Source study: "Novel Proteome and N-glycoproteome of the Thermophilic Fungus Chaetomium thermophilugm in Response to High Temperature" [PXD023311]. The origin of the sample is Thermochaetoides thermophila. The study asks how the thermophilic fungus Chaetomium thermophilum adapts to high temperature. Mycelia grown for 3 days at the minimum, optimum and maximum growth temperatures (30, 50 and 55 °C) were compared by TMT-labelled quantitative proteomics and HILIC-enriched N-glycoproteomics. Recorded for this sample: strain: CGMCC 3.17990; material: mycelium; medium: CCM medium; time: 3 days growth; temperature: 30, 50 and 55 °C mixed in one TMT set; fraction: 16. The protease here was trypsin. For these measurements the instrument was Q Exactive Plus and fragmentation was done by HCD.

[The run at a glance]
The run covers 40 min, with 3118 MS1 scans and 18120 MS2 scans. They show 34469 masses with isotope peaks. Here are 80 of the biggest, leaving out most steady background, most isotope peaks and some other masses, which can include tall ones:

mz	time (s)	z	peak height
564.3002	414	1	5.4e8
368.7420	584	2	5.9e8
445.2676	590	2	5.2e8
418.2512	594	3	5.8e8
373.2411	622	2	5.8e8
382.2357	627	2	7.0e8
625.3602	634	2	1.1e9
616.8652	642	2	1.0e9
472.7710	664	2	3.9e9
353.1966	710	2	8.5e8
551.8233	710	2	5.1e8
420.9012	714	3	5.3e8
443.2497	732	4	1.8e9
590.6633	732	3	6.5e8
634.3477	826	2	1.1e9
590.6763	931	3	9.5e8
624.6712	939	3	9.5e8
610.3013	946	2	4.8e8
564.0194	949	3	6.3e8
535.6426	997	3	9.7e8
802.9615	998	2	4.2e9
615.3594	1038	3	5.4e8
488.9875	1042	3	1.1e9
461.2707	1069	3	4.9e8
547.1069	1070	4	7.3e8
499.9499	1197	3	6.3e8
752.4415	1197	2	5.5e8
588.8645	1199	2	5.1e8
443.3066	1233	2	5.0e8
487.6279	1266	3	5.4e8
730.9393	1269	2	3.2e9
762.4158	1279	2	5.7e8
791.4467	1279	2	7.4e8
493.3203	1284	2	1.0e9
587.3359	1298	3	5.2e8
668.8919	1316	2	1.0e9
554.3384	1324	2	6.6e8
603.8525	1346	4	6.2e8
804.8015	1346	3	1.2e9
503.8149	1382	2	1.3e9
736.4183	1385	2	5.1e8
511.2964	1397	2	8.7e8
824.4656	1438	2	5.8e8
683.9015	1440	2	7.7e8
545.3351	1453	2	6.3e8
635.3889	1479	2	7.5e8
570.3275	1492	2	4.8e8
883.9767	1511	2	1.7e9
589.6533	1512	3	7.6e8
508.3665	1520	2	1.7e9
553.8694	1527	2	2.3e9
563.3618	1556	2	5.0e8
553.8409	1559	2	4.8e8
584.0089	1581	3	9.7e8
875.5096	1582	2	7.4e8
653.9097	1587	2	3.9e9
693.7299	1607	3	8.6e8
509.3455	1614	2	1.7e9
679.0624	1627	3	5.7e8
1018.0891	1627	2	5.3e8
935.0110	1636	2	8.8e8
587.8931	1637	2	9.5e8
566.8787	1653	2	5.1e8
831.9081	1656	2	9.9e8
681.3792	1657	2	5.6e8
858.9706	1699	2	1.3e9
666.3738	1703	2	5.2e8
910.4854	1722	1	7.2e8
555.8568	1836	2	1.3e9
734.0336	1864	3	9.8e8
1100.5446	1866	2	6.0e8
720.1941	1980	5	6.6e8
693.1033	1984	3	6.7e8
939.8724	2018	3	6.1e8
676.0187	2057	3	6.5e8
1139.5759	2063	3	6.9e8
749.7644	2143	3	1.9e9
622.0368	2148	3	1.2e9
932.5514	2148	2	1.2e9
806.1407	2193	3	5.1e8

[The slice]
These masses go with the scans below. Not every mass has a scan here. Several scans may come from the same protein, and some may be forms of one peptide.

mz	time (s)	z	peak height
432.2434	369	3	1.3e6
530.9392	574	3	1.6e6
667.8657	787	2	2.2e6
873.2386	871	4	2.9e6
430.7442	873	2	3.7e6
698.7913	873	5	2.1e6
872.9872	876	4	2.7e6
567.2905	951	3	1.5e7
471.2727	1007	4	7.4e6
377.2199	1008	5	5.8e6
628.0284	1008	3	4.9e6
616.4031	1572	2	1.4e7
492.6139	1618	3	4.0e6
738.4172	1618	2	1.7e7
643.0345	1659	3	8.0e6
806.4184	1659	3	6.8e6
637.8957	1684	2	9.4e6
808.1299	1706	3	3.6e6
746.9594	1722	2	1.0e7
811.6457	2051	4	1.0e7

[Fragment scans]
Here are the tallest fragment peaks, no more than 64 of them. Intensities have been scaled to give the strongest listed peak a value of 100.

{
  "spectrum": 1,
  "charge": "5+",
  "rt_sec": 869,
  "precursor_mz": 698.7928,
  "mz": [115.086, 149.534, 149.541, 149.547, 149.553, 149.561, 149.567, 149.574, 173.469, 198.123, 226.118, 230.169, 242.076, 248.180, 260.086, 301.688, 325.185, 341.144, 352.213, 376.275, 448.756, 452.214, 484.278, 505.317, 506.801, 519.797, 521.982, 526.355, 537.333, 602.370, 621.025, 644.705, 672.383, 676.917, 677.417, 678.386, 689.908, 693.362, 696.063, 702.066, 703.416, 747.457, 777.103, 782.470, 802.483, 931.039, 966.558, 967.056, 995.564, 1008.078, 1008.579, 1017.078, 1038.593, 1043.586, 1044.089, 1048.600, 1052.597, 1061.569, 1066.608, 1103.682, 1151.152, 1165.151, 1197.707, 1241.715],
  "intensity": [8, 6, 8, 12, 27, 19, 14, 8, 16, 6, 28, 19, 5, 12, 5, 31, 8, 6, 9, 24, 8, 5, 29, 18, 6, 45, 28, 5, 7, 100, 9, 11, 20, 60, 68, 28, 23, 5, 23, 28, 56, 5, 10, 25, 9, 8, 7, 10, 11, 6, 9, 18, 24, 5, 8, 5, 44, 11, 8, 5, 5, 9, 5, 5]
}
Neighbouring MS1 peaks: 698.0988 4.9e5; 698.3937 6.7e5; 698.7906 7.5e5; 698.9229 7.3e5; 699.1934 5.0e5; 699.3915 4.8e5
Annotated peaks:
ion	m/z
y1	376.275
y2	505.317
y3	602.370
y3 2+	301.688
y4	703.416
y4 2+	352.213
y5	802.483
y8	1061.569
b7 2+	448.756
b8 2+	484.278
b9	1038.593
b9 2+	519.797
b12 2+	782.470
b12 3+	521.982
b15 2+	931.039
b15 3+	621.025
b16 2+	966.558
b16 3+	644.705
b17 2+	1017.078
b17 3+	678.386
b18 2+	1052.597
b18 3+	702.066
b20 2+	1165.151
b20 3+	777.103
b17-H2O 2+	1008.078
b18-H2O 2+	1043.586
b18-NH3 2+	1044.089
internal PQ-CO	198.123
internal PQ	226.118
internal N(deam)GS-H2O	242.076
internal N(deam)GS	260.086
internal PQV	325.185
internal PAK(tmt)	526.355
tag ion	230.169
b16 2+ iso1	967.056
b17-H2O 2+ iso1	1008.579
Putative peptide: (tmt)-RPEAAAAAAPAK(tmt)PAEATAPQVN(deam)GSVTPEK(tmt) via the M+1 peak
Assignment confidence: probable
From: ubiquitinyl hydrolase 1 (CTHT_0063590, G0SEF8, Chaetomium thermophilum)

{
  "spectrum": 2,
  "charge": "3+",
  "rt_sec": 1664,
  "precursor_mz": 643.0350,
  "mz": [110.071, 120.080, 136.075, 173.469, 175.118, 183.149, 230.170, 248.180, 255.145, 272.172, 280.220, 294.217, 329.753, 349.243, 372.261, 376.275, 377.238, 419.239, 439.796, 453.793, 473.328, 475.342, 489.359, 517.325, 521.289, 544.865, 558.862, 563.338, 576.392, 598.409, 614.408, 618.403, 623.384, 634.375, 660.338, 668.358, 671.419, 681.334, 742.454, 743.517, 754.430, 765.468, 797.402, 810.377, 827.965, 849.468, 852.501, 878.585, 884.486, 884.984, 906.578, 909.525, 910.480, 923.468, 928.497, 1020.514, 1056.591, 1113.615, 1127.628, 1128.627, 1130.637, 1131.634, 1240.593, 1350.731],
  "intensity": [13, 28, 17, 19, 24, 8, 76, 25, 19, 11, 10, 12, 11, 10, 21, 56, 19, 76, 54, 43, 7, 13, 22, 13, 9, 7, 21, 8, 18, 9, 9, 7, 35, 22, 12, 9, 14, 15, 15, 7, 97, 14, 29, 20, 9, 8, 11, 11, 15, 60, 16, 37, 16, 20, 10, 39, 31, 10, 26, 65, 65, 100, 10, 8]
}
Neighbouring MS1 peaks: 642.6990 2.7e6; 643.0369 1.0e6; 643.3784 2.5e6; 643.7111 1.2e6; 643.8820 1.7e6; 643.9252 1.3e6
Annotated peaks:
ion	m/z
y1	175.118
y2	272.172
y3	419.239
y5	681.334
y6	810.377
y7	923.468
y8	1020.514
y10	1240.593
b1 2+	294.217
b3	743.517
b3 2+	372.261
b4	906.578
b4 2+	453.793
b6 2+	558.862
b7 2+	623.384
b9 2+	754.430
b10 2+	827.965
y2-NH3	255.145
a4	878.585
immonium F	120.080
immonium Y	136.075
tag ion	230.170
Putative peptide: (tmt)-K(tmt)VGYPLEFDFPR via the M+1 peak
Assignment confidence: confident
From: ubiquitinyl hydrolase 1 (CTHT_0063590, G0SEF8, Chaetomium thermophilum)

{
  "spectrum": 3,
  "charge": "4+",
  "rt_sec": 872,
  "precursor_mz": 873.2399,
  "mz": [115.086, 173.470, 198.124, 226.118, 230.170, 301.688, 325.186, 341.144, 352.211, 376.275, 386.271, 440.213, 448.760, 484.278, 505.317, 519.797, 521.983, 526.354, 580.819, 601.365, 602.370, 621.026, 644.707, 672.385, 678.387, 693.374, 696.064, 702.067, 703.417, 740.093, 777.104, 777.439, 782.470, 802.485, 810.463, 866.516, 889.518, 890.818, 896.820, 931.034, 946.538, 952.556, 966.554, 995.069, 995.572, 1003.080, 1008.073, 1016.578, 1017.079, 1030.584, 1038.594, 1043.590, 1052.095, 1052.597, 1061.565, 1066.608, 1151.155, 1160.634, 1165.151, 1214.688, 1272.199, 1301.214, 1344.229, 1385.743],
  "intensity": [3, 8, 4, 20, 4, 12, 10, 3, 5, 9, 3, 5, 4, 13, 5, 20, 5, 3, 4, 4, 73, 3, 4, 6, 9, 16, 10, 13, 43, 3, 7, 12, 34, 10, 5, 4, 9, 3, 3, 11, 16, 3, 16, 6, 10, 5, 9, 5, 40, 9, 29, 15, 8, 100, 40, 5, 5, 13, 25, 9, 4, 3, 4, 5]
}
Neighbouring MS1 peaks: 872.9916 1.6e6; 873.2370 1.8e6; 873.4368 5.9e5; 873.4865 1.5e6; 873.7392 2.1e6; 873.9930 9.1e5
Annotated peaks:
ion	m/z
y1	376.275
y2	505.317
y3	602.370
y3 2+	301.688
y4	703.417
y4 2+	352.211
y5	802.485
y6	889.518
y7	946.538
y8	1061.565
y9	1160.634
y9 2+	580.819
y11	1385.743
y11 2+	693.374
b1	386.271
b7 2+	448.760
b8 2+	484.278
b9	1038.594
b9 2+	519.797
b12 2+	782.470
b12 3+	521.983
b14 2+	866.516
b15 2+	931.034
b15 3+	621.026
b16 2+	966.554
b16 3+	644.707
b17 2+	1017.079
b17 3+	678.387
b18 2+	1052.597
b18 3+	702.067
b20 2+	1165.151
b20 3+	777.104
b21 2+	1214.688
b22 2+	1272.199
b24 2+	1344.229
b17-H2O 2+	1008.073
b18-H2O 2+	1043.590
internal PQ-CO	198.124
internal PQ	226.118
internal PQV	325.186
internal PQVN(deam)	440.213
internal PAK(tmt)	526.354
tag ion	230.170
b20 3+ iso1	777.439
Putative peptide: (tmt)-RPEAAAAAAPAK(tmt)PAEATAPQVN(deam)GSVTPEK(tmt) via the M+1 peak
Assignment confidence: probable
From: ubiquitinyl hydrolase 1 (CTHT_0063590, G0SEF8, Chaetomium thermophilum)

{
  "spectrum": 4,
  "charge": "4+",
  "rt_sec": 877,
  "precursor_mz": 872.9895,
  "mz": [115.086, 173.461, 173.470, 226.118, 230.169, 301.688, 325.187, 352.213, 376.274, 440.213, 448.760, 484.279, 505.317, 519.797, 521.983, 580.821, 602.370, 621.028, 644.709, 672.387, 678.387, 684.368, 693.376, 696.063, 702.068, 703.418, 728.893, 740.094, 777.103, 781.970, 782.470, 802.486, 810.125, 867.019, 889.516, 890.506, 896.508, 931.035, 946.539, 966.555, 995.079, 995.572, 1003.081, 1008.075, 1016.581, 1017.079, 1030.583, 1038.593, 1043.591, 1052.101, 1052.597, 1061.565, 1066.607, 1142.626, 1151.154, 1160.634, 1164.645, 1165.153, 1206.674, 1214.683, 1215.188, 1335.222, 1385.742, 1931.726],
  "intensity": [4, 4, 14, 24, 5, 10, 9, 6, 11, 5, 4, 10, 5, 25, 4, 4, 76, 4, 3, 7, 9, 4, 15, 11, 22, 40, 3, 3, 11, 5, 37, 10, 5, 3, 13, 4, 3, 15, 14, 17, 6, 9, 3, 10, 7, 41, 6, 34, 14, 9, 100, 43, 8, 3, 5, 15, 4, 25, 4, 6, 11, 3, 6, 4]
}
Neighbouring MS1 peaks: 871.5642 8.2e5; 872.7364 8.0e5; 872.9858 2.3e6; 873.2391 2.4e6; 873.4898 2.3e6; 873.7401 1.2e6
Annotated peaks:
ion	m/z
y1	376.274
y2	505.317
y3	602.370
y3 2+	301.688
y4	703.418
y4 2+	352.213
y5	802.486
y6	889.516
y7	946.539
y8	1061.565
y9	1160.634
y9 2+	580.821
y11	1385.742
y11 2+	693.376
y12 2+	728.893
b7	896.508
b7 2+	448.760
b8 2+	484.279
b9	1038.593
b9 2+	519.797
b11	1206.674
b12 2+	782.470
b12 3+	521.983
b15 2+	931.035
b15 3+	621.028
b16 2+	966.555
b16 3+	644.709
b17 2+	1017.079
b17 3+	678.387
b18 2+	1052.597
b18 3+	702.068
b20 2+	1165.153
b20 3+	777.103
b21 2+	1214.683
b21 3+	810.125
y9-H2O	1142.626
y11-H2O 2+	684.368
b17-H2O 2+	1008.075
b18-H2O 2+	1043.591
b24-H2O 2+	1335.222
internal PQ	226.118
internal PQV	325.187
internal PQVN(deam)	440.213
tag ion	230.169
b21 2+ iso1	1215.188
Putative peptide: (tmt)-RPEAAAAAAPAK(tmt)PAEATAPQVN(deam)GSVTPEK(tmt)
Assignment confidence: confident
From: ubiquitinyl hydrolase 1 (CTHT_0063590, G0SEF8, Chaetomium thermophilum)

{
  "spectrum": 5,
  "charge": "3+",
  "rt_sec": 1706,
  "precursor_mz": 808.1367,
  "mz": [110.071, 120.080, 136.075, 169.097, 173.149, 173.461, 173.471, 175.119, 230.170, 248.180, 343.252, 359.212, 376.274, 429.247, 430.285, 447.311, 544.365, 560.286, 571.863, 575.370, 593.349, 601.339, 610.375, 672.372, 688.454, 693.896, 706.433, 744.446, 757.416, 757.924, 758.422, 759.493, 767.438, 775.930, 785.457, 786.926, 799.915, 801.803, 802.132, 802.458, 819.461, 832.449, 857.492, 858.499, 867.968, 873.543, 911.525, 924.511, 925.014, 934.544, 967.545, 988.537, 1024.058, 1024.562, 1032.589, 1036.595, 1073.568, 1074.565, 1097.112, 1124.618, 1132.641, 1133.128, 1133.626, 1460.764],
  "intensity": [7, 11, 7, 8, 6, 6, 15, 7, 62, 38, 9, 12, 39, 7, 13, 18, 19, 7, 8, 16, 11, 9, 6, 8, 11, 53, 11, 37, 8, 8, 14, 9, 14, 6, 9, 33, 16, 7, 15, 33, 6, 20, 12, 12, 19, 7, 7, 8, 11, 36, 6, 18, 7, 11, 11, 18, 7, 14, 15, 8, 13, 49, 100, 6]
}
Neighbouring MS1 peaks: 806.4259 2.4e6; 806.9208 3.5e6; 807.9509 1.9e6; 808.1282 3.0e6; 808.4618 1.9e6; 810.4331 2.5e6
Annotated peaks:
ion	m/z
y1	376.274
y2	447.311
y3	575.370
y4	688.454
y5	759.493
y7	1036.595
y10 2+	819.461
y12 2+	911.525
y14 2+	1032.589
b1	359.212
b3	601.339
b4	672.372
b5	785.457
b6 2+	571.863
b8 2+	693.896
b10 2+	832.449
b11 2+	867.968
b12 2+	924.511
b13 2+	988.537
b14 2+	1024.058
y2-NH3	430.285
prec-H2O 3+	802.132
prec-NH3 3+	802.458
immonium Y	136.075
tag ion	230.170
b12 2+ iso1	925.014
b14 2+ iso1	1024.562
Putative peptide: (tmt)-ELEAIK(tmt)EDYNALQAK(tmt)
Assignment confidence: probable
From: Putative kinesin family protein (CTHT_0004430, G0RZW3, Chaetomium thermophilum)

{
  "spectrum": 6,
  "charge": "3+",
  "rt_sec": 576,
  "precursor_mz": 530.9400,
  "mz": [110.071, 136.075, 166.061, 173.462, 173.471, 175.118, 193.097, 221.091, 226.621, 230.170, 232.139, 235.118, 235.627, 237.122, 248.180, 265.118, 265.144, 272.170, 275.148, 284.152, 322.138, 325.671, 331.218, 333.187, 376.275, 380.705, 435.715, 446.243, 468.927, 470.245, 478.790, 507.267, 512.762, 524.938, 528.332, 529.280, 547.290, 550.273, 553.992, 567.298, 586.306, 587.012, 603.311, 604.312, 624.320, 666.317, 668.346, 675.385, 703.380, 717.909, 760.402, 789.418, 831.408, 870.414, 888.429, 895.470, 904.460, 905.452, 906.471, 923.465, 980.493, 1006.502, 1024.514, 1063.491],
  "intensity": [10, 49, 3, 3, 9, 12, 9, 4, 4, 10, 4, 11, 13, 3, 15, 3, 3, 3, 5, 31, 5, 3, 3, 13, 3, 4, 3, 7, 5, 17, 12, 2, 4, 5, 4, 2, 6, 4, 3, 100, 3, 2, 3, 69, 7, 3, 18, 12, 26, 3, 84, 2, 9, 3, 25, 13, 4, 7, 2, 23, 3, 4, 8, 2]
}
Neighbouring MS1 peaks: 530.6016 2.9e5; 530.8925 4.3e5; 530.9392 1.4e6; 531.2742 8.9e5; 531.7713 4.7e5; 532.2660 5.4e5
Annotated peaks:
ion	m/z
y1	175.118
y2	232.139
y3	333.187
y4	470.245
y4 2+	235.627
y5	567.298
y5 2+	284.152
y6	668.346
y7	831.408
y8	888.429
b1	331.218
b2	446.243
b3	547.290
b4	604.312
b5	703.380
b6	760.402
b7	923.465
b8	1024.514
y4-H2O 2+	226.621
y5-NH3	550.273
y5-H2O 2+	275.148
y6-H2O 2+	325.671
y8-H2O	870.414
y8-H2O 2+	435.715
b3-H2O	529.280
b4-H2O	586.306
b7-H2O	905.452
b8-H2O	1006.502
a5	675.385
a7	895.470
prec-H2O 3+	524.938
internal GY-CO	193.097
internal GY	221.091
internal PH	235.118
internal YT-CO	237.122
internal YT	265.118
internal GYT	322.138
immonium H	110.071
immonium Y	136.075
tag ion	230.170
Putative peptide: (tmt)-TDTGVGYTPHTGR
Assignment confidence: confident
From: Sodium/hydrogen exchanger (CTHT_0027200, G0S6X4, Chaetomium thermophilum)

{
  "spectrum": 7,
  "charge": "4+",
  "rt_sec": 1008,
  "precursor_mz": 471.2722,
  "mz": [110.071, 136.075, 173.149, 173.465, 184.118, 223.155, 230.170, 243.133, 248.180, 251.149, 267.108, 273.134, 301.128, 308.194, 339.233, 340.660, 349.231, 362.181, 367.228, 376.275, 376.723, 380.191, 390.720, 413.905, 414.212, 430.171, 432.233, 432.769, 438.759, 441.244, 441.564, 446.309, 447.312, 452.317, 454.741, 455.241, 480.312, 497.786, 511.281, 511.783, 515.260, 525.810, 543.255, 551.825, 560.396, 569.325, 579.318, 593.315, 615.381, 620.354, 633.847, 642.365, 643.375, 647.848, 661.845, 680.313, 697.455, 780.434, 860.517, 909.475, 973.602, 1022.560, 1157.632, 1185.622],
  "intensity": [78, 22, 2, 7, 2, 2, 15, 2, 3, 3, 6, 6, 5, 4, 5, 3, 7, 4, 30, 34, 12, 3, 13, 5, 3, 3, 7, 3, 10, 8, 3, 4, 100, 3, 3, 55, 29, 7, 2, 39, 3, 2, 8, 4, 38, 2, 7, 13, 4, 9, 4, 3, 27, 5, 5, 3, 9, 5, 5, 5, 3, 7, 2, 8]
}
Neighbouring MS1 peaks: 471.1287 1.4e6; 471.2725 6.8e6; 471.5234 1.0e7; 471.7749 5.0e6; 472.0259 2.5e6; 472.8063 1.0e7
Annotated peaks:
ion	m/z
y1	376.275
y2	447.312
y3	560.396
y4	697.455
y4 2+	349.231
y5	860.517
y6	973.602
y7 2+	551.825
y8 2+	620.354
y8 3+	413.905
b1	367.228
b1 2+	184.118
b2	480.312
b3	643.375
b4	780.434
b4 2+	390.720
b5	909.475
b5 2+	455.241
b6	1022.560
b6 2+	511.783
b7	1185.622
b7 2+	593.315
b8 2+	661.845
b8 3+	441.564
a1	339.233
a2	452.317
a3	615.381
a7	1157.632
internal HL-CO	223.155
internal EL	243.133
internal HL	251.149
internal HE	267.108
internal YH-CO	273.134
internal YH	301.128
internal HEL-H2O	362.181
internal HEL	380.191
internal LYH	414.212
internal YHE	430.171
internal LYHE	543.255
immonium H	110.071
immonium Y	136.075
tag ion	230.170
Putative peptide: (tmt)-HLYHELYHLAK(tmt)
Assignment confidence: confident
From: Ribosomal protein L19 (CTHT_0047080, G0S9T3, Chaetomium thermophilum)

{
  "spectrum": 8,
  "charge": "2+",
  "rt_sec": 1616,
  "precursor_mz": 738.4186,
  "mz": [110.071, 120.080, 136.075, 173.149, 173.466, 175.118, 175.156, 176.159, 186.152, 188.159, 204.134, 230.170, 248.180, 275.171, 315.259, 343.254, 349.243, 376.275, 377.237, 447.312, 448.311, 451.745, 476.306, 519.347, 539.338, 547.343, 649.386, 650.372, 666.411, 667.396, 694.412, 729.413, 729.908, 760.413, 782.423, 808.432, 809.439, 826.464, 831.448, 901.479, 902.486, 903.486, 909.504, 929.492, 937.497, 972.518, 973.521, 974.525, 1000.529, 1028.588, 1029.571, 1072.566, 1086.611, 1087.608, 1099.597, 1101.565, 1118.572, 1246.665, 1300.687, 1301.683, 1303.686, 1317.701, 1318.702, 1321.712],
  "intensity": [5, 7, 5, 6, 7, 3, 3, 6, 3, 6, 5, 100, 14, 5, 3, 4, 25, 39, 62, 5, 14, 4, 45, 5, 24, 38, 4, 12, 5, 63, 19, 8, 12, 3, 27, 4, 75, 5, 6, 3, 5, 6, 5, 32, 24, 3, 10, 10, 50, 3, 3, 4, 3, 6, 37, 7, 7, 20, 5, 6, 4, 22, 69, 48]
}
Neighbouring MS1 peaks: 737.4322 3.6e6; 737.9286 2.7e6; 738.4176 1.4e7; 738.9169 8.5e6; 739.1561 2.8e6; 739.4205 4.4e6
Annotated peaks:
ion	m/z
y1	376.275
y2	539.338
y3	667.396
y4	782.423
y5	929.492
y6	1000.529
y7	1099.597
b1	377.237
b2	476.306
b3	547.343
b4	694.412
b5	809.439
b6	937.497
y3-H2O	649.386
y3-NH3	650.372
a1	349.243
a2	448.311
a3	519.347
a6	909.504
prec-H2O 2+	729.413
prec-NH3 2+	729.908
immonium F	120.080
immonium Y	136.075
tag ion	230.170
Putative peptide: (tmt)-FVAFDQYK(tmt)
Assignment confidence: confident
From: Putative transport protein (CTHT_0049650, G0SBB7, Chaetomium thermophilum)

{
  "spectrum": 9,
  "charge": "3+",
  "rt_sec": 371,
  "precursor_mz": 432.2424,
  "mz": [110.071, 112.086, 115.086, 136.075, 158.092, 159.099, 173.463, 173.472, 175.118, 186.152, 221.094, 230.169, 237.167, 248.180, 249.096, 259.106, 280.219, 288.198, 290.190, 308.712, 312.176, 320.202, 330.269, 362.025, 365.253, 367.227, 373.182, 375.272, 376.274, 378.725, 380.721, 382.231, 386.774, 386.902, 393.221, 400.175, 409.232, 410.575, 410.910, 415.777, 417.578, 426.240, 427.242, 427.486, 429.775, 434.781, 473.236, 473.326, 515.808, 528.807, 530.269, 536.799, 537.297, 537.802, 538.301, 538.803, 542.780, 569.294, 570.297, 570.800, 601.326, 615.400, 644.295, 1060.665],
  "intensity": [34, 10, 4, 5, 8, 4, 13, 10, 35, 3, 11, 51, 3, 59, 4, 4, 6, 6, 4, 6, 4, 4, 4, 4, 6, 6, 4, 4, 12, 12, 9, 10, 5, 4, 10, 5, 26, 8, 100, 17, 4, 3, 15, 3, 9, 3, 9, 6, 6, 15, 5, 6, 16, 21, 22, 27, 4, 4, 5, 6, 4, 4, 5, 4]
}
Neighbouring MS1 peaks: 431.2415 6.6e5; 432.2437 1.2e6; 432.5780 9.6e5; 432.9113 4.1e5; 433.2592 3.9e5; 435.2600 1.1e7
Annotated peaks: -
Putative peptide: unidentified

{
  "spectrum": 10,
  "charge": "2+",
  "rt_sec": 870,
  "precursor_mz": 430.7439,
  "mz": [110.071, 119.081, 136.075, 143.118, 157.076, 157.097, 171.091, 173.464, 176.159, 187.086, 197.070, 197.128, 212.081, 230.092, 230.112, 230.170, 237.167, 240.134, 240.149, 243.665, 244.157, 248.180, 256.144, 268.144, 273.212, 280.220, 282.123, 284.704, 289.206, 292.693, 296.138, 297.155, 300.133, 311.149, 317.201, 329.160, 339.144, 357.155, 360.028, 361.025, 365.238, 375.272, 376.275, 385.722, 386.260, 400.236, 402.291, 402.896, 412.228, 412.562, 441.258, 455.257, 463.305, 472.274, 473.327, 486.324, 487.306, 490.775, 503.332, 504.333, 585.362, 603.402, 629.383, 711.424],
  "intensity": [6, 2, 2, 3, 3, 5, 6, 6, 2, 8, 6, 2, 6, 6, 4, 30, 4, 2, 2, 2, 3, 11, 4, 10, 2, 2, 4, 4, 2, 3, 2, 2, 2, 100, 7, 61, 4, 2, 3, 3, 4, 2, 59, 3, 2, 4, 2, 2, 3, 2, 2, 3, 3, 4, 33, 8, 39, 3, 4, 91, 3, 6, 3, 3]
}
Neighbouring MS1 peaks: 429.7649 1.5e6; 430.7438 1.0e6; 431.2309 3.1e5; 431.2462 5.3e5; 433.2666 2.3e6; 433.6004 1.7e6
Annotated peaks: -
Putative peptide: unidentified

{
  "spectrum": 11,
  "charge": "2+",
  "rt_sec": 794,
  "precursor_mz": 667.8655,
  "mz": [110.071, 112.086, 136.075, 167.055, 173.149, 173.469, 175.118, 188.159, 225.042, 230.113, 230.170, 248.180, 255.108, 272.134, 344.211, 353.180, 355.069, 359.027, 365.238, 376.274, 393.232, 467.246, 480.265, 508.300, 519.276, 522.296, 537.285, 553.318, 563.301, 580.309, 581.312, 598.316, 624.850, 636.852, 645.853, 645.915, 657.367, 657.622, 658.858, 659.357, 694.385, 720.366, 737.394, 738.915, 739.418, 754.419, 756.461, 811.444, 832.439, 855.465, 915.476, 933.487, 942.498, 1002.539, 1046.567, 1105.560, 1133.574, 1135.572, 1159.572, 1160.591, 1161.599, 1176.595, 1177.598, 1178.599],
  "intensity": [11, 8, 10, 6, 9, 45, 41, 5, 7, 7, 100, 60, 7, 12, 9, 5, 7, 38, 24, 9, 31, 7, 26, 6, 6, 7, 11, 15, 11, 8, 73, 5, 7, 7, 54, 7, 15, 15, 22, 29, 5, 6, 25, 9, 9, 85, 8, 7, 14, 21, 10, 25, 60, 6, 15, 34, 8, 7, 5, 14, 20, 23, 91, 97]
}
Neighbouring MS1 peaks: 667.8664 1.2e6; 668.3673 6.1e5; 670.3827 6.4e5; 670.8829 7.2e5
Annotated peaks:
ion	m/z
y1	175.118
y6	657.367
y7	754.419
y8	855.465
y9	942.498
b1	393.232
b2	480.265
b3	581.312
b6	832.439
b7	933.487
b8	1046.567
y2-NH3	272.134
y7-NH3	737.394
b3-H2O	563.301
b7-H2O	915.476
a1	365.238
a3	553.318
prec-H2O 2+	658.858
prec-NH3 2+	659.357
internal TPPG	353.180
internal PPGTLN	580.309
immonium R-NH3	112.086
immonium Y	136.075
tag ion	230.170
Putative peptide: (tmt)-YSTPPGTLNR
Assignment confidence: confident
From: Putative kinesin family protein (CTHT_0004430, G0RZW3, Chaetomium thermophilum)

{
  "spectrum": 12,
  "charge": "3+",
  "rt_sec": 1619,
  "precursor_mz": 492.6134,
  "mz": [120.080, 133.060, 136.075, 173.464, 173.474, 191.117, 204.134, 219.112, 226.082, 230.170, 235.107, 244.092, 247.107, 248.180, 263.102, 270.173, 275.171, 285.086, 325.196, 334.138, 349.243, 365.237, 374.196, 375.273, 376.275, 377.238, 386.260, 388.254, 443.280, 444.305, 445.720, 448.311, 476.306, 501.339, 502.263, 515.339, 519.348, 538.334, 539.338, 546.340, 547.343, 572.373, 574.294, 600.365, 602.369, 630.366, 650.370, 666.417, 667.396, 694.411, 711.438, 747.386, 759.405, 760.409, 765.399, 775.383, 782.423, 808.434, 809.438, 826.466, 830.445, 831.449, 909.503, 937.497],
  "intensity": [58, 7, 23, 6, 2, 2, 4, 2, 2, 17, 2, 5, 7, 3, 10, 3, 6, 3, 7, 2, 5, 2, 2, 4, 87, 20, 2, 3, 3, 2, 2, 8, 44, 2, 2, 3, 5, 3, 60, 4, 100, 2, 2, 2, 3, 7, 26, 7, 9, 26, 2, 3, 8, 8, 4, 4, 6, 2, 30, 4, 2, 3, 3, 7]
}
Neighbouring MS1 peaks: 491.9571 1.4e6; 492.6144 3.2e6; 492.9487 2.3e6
Same neutral mass as scan 8, at another charge and at about the same time. The peaks in common include scan 8's b3, b4, b5, b6, y1, y2, y3 and y4.
Annotated peaks:
ion	m/z
y1	376.275
y2	539.338
y2 2+	270.173
y3	667.396
y4	782.423
b1	377.238
b2	476.306
b3	547.343
b4	694.411
b5	809.438
b6	937.497
y3-NH3	650.370
y4-NH3	765.399
a1	349.243
a2	448.311
a3	519.348
a4	666.417
a6	909.503
internal AF-CO	191.117
internal AF	219.112
internal FD-CO	235.107
internal DQ	244.092
internal FD	263.102
internal AFD	334.138
immonium F	120.080
immonium Y	136.075
tag ion	230.170
Putative peptide: (tmt)-FVAFDQYK(tmt)
Assignment confidence: confident
From: Putative transport protein (CTHT_0049650, G0SBB7, Chaetomium thermophilum)

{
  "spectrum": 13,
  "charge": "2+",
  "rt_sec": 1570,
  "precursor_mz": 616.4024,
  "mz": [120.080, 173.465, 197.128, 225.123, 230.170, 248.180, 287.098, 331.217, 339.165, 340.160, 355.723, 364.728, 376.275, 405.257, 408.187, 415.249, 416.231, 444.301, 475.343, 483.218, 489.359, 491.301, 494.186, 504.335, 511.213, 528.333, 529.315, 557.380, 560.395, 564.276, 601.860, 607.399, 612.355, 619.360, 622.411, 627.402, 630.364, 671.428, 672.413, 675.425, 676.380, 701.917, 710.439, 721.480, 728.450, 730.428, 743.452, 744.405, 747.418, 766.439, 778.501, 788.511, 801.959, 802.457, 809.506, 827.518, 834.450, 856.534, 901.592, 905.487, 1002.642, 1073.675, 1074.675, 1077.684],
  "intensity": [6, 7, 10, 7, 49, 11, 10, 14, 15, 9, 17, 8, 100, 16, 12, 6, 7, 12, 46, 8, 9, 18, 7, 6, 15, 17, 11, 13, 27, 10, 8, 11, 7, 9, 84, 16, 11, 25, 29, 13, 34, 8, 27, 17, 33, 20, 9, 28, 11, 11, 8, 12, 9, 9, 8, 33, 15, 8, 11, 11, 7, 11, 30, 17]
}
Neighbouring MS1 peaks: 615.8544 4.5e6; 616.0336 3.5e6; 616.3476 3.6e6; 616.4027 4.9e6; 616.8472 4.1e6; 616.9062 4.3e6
Annotated peaks:
ion	m/z
y1	376.275
y2	489.359
y3	560.395
y4	675.425
y5	788.511
y6	901.592
b1	331.217
b2	444.301
b3	557.380
b4	672.413
b5	743.452
b6	856.534
prec-H2O 2+	607.399
tag ion	230.170
Putative peptide: (tmt)-TIIDALK(tmt)
Assignment confidence: confident
From: ubiquitinyl hydrolase 1 (CTHT_0063590, G0SEF8, Chaetomium thermophilum)

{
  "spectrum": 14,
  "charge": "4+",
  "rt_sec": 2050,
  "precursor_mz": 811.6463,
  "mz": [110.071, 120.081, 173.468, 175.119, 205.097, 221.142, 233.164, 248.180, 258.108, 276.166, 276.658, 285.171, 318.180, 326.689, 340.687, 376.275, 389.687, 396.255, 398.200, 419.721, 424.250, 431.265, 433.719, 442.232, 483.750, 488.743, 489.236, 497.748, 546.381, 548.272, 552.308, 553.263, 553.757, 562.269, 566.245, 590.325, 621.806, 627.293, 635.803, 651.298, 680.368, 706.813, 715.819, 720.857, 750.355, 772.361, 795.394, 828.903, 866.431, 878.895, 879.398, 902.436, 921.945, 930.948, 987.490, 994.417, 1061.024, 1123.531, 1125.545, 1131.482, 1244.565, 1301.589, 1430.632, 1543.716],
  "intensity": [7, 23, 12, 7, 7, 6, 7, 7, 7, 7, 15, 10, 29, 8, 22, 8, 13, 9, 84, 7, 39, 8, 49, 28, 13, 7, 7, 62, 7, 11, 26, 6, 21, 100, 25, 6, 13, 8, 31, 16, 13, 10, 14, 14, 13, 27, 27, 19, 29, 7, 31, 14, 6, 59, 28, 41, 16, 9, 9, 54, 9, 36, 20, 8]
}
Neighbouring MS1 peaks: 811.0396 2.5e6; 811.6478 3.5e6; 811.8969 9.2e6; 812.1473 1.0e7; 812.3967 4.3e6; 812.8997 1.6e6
Annotated peaks:
ion	m/z
y1	175.119
y2	276.166
y5	590.325
y6	750.355
y7	879.398
y8	994.417
y9	1131.482
y9 2+	566.245
y10	1244.565
y11	1301.589
y11 2+	651.298
y12	1430.632
y12 2+	715.819
y13	1543.716
y13 2+	772.361
y14 2+	828.903
y15 2+	902.436
y16 2+	930.948
y17 2+	987.490
y18 2+	1061.024
y19 2+	1125.545
b2	424.250
b3	552.308
b3 2+	276.658
b4	680.368
b4 2+	340.687
b5	795.394
b5 2+	398.200
b6	866.431
b6 2+	433.719
b7 2+	497.748
b8	1123.531
b8 2+	562.269
b9 2+	635.803
b11 2+	720.857
y12-H2O 2+	706.813
y16-H2O 2+	921.945
b5-NH3 2+	389.687
b7-H2O 2+	488.743
b7-NH3 2+	489.236
b8-H2O 2+	553.263
b8-NH3 2+	553.757
b9-NH3 2+	627.293
a2	396.255
internal GF	205.097
internal QE	258.108
internal FLG	318.180
internal LGFL	431.265
immonium H	110.071
immonium F	120.081
Putative peptide: (tmt)-GHQQDAQEFLGFLLEGLHDEC(cam)SQVTR
Assignment confidence: confident
From: ubiquitinyl hydrolase 1 (CTHT_0063590, G0SEF8, Chaetomium thermophilum)

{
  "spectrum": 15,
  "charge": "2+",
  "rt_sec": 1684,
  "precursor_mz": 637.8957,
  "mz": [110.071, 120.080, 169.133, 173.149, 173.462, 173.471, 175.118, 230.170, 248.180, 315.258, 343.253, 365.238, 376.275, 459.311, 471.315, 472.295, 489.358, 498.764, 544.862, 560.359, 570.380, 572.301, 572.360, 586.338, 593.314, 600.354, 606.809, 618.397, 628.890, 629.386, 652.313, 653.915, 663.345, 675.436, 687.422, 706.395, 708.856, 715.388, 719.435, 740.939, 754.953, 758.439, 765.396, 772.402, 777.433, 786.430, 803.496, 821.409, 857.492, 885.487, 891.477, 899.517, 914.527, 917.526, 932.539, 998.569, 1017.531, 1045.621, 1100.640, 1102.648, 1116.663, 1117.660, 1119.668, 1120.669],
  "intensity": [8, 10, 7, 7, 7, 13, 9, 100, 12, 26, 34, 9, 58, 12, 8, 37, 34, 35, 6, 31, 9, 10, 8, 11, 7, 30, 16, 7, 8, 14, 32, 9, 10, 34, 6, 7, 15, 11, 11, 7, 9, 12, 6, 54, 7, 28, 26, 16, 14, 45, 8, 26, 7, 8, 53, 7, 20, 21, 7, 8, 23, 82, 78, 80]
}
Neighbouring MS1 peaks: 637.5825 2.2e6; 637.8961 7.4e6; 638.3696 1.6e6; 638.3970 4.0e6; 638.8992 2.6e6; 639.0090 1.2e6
Annotated peaks:
ion	m/z
y1	376.275
y2	489.358
y3	675.436
y5	803.496
b2	472.295
b4	600.354
b5	786.430
b6	899.517
a4	572.360
a5	758.439
prec-H2O 2+	628.890
prec-NH3 2+	629.386
tag ion	230.170
Putative peptide: (tmt)-EIGAWLK(tmt)
Assignment confidence: possible

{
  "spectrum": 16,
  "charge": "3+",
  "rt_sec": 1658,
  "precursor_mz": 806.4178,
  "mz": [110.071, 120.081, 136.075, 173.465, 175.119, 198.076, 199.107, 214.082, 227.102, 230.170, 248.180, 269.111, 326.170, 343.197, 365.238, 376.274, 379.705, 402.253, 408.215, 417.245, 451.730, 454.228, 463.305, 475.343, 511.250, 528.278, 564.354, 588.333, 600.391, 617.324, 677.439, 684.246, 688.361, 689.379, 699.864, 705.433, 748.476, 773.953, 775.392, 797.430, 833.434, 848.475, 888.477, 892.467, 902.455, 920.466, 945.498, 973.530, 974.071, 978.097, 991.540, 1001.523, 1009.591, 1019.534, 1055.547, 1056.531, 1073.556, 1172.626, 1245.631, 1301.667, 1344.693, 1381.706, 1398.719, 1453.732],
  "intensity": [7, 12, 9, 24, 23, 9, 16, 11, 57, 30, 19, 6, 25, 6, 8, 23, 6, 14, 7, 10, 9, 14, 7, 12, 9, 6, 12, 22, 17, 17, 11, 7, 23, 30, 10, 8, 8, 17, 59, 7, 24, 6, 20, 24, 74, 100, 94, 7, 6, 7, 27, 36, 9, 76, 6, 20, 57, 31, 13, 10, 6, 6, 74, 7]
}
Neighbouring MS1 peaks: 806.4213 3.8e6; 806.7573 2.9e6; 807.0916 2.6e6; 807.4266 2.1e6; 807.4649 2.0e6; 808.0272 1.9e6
Annotated peaks:
ion	m/z
y1	175.119
y3	417.245
y5	617.324
y6	688.361
y7	775.392
y8	888.477
y9	945.498
y10	1073.556
y11	1172.626
y12	1301.667
y13	1398.719
y13 2+	699.864
b2	402.253
b3	588.333
b4	689.379
b6	833.434
b7	920.466
b8	1019.534
b10	1245.631
b11	1344.693
y4-H2O	528.278
y10-H2O	1055.547
y10-NH3	1056.531
b7-H2O	902.455
b8-H2O	1001.523
a7	892.467
a8	991.540
internal PE-CO	199.107
internal PE	227.102
internal VPE	326.170
internal LSAA	343.197
internal PEVQ	454.228
internal PEVQG	511.250
tag ion	230.170
Putative peptide: (tmt)-TAWTSGSVPEVQGLSAAELER
Assignment confidence: confident
From: tRNA (adenine(58)-N(1))-methyltransferase non-catalytic subunit TRM6 (CTHT_0020790, G0S3F1, Chaetomium thermophilum)

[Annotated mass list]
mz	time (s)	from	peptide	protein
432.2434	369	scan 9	unknown	-
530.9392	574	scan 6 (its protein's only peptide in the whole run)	(tmt)-TDTGVGYTPHTGR	Sodium/hydrogen exchanger (G0S6X4) (rests on one peptide)
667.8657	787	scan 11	(tmt)-YSTPPGTLNR	Putative kinesin family protein (G0RZW3)
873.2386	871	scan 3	(tmt)-RPEAAAAAAPAK(tmt)PAEATAPQVN(deam)GSVTPEK(tmt) via the M+1 peak	ubiquitinyl hydrolase 1 (G0SEF8)
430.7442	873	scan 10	unknown	-
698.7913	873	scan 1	(tmt)-RPEAAAAAAPAK(tmt)PAEATAPQVN(deam)GSVTPEK(tmt) via the M+1 peak	ubiquitinyl hydrolase 1 (G0SEF8)
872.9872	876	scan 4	(tmt)-RPEAAAAAAPAK(tmt)PAEATAPQVN(deam)GSVTPEK(tmt)	ubiquitinyl hydrolase 1 (G0SEF8)
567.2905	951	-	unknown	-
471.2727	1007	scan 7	(tmt)-HLYHELYHLAK(tmt)	Ribosomal protein L19 (G0S9T3)
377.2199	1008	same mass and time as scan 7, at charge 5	(tmt)-HLYHELYHLAK(tmt)	Ribosomal protein L19 (G0S9T3)
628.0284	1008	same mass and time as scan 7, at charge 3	(tmt)-HLYHELYHLAK(tmt)	Ribosomal protein L19 (G0S9T3)
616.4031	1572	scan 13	(tmt)-TIIDALK(tmt)	ubiquitinyl hydrolase 1 (G0SEF8)
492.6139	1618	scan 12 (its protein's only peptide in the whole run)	(tmt)-FVAFDQYK(tmt)	Putative transport protein (G0SBB7) (rests on one peptide)
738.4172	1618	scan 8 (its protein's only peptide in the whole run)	(tmt)-FVAFDQYK(tmt)	Putative transport protein (G0SBB7) (rests on one peptide)
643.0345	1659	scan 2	(tmt)-K(tmt)VGYPLEFDFPR via the M+1 peak	ubiquitinyl hydrolase 1 (G0SEF8)
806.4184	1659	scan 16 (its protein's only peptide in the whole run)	(tmt)-TAWTSGSVPEVQGLSAAELER	tRNA (adenine(58)-N(1))-methyltransferase non-catalytic subunit TRM6 (G0S3F1) (rests on one peptide)
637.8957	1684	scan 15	(tmt)-EIGAWLK(tmt) (uncertain)	-
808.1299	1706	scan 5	(tmt)-ELEAIK(tmt)EDYNALQAK(tmt)	Putative kinesin family protein (G0RZW3)
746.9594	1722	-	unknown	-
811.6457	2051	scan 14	(tmt)-GHQQDAQEFLGFLLEGLHDEC(cam)SQVTR	ubiquitinyl hydrolase 1 (G0SEF8)

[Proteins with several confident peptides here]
- Scans 1, 2, 3, 4, 13 and 14: 4 peptides of ubiquitinyl hydrolase 1 (CTHT_0063590, G0SEF8, Chaetomium thermophilum). These scans cover residues 434-462, 662-687, 778-784 and 842-853 of its 1016 residues.
- Scans 5 and 11: 2 peptides of Putative kinesin family protein (CTHT_0004430, G0RZW3, Chaetomium thermophilum). These scans cover residues 205-214 and 1648-1662 of its 1851 residues.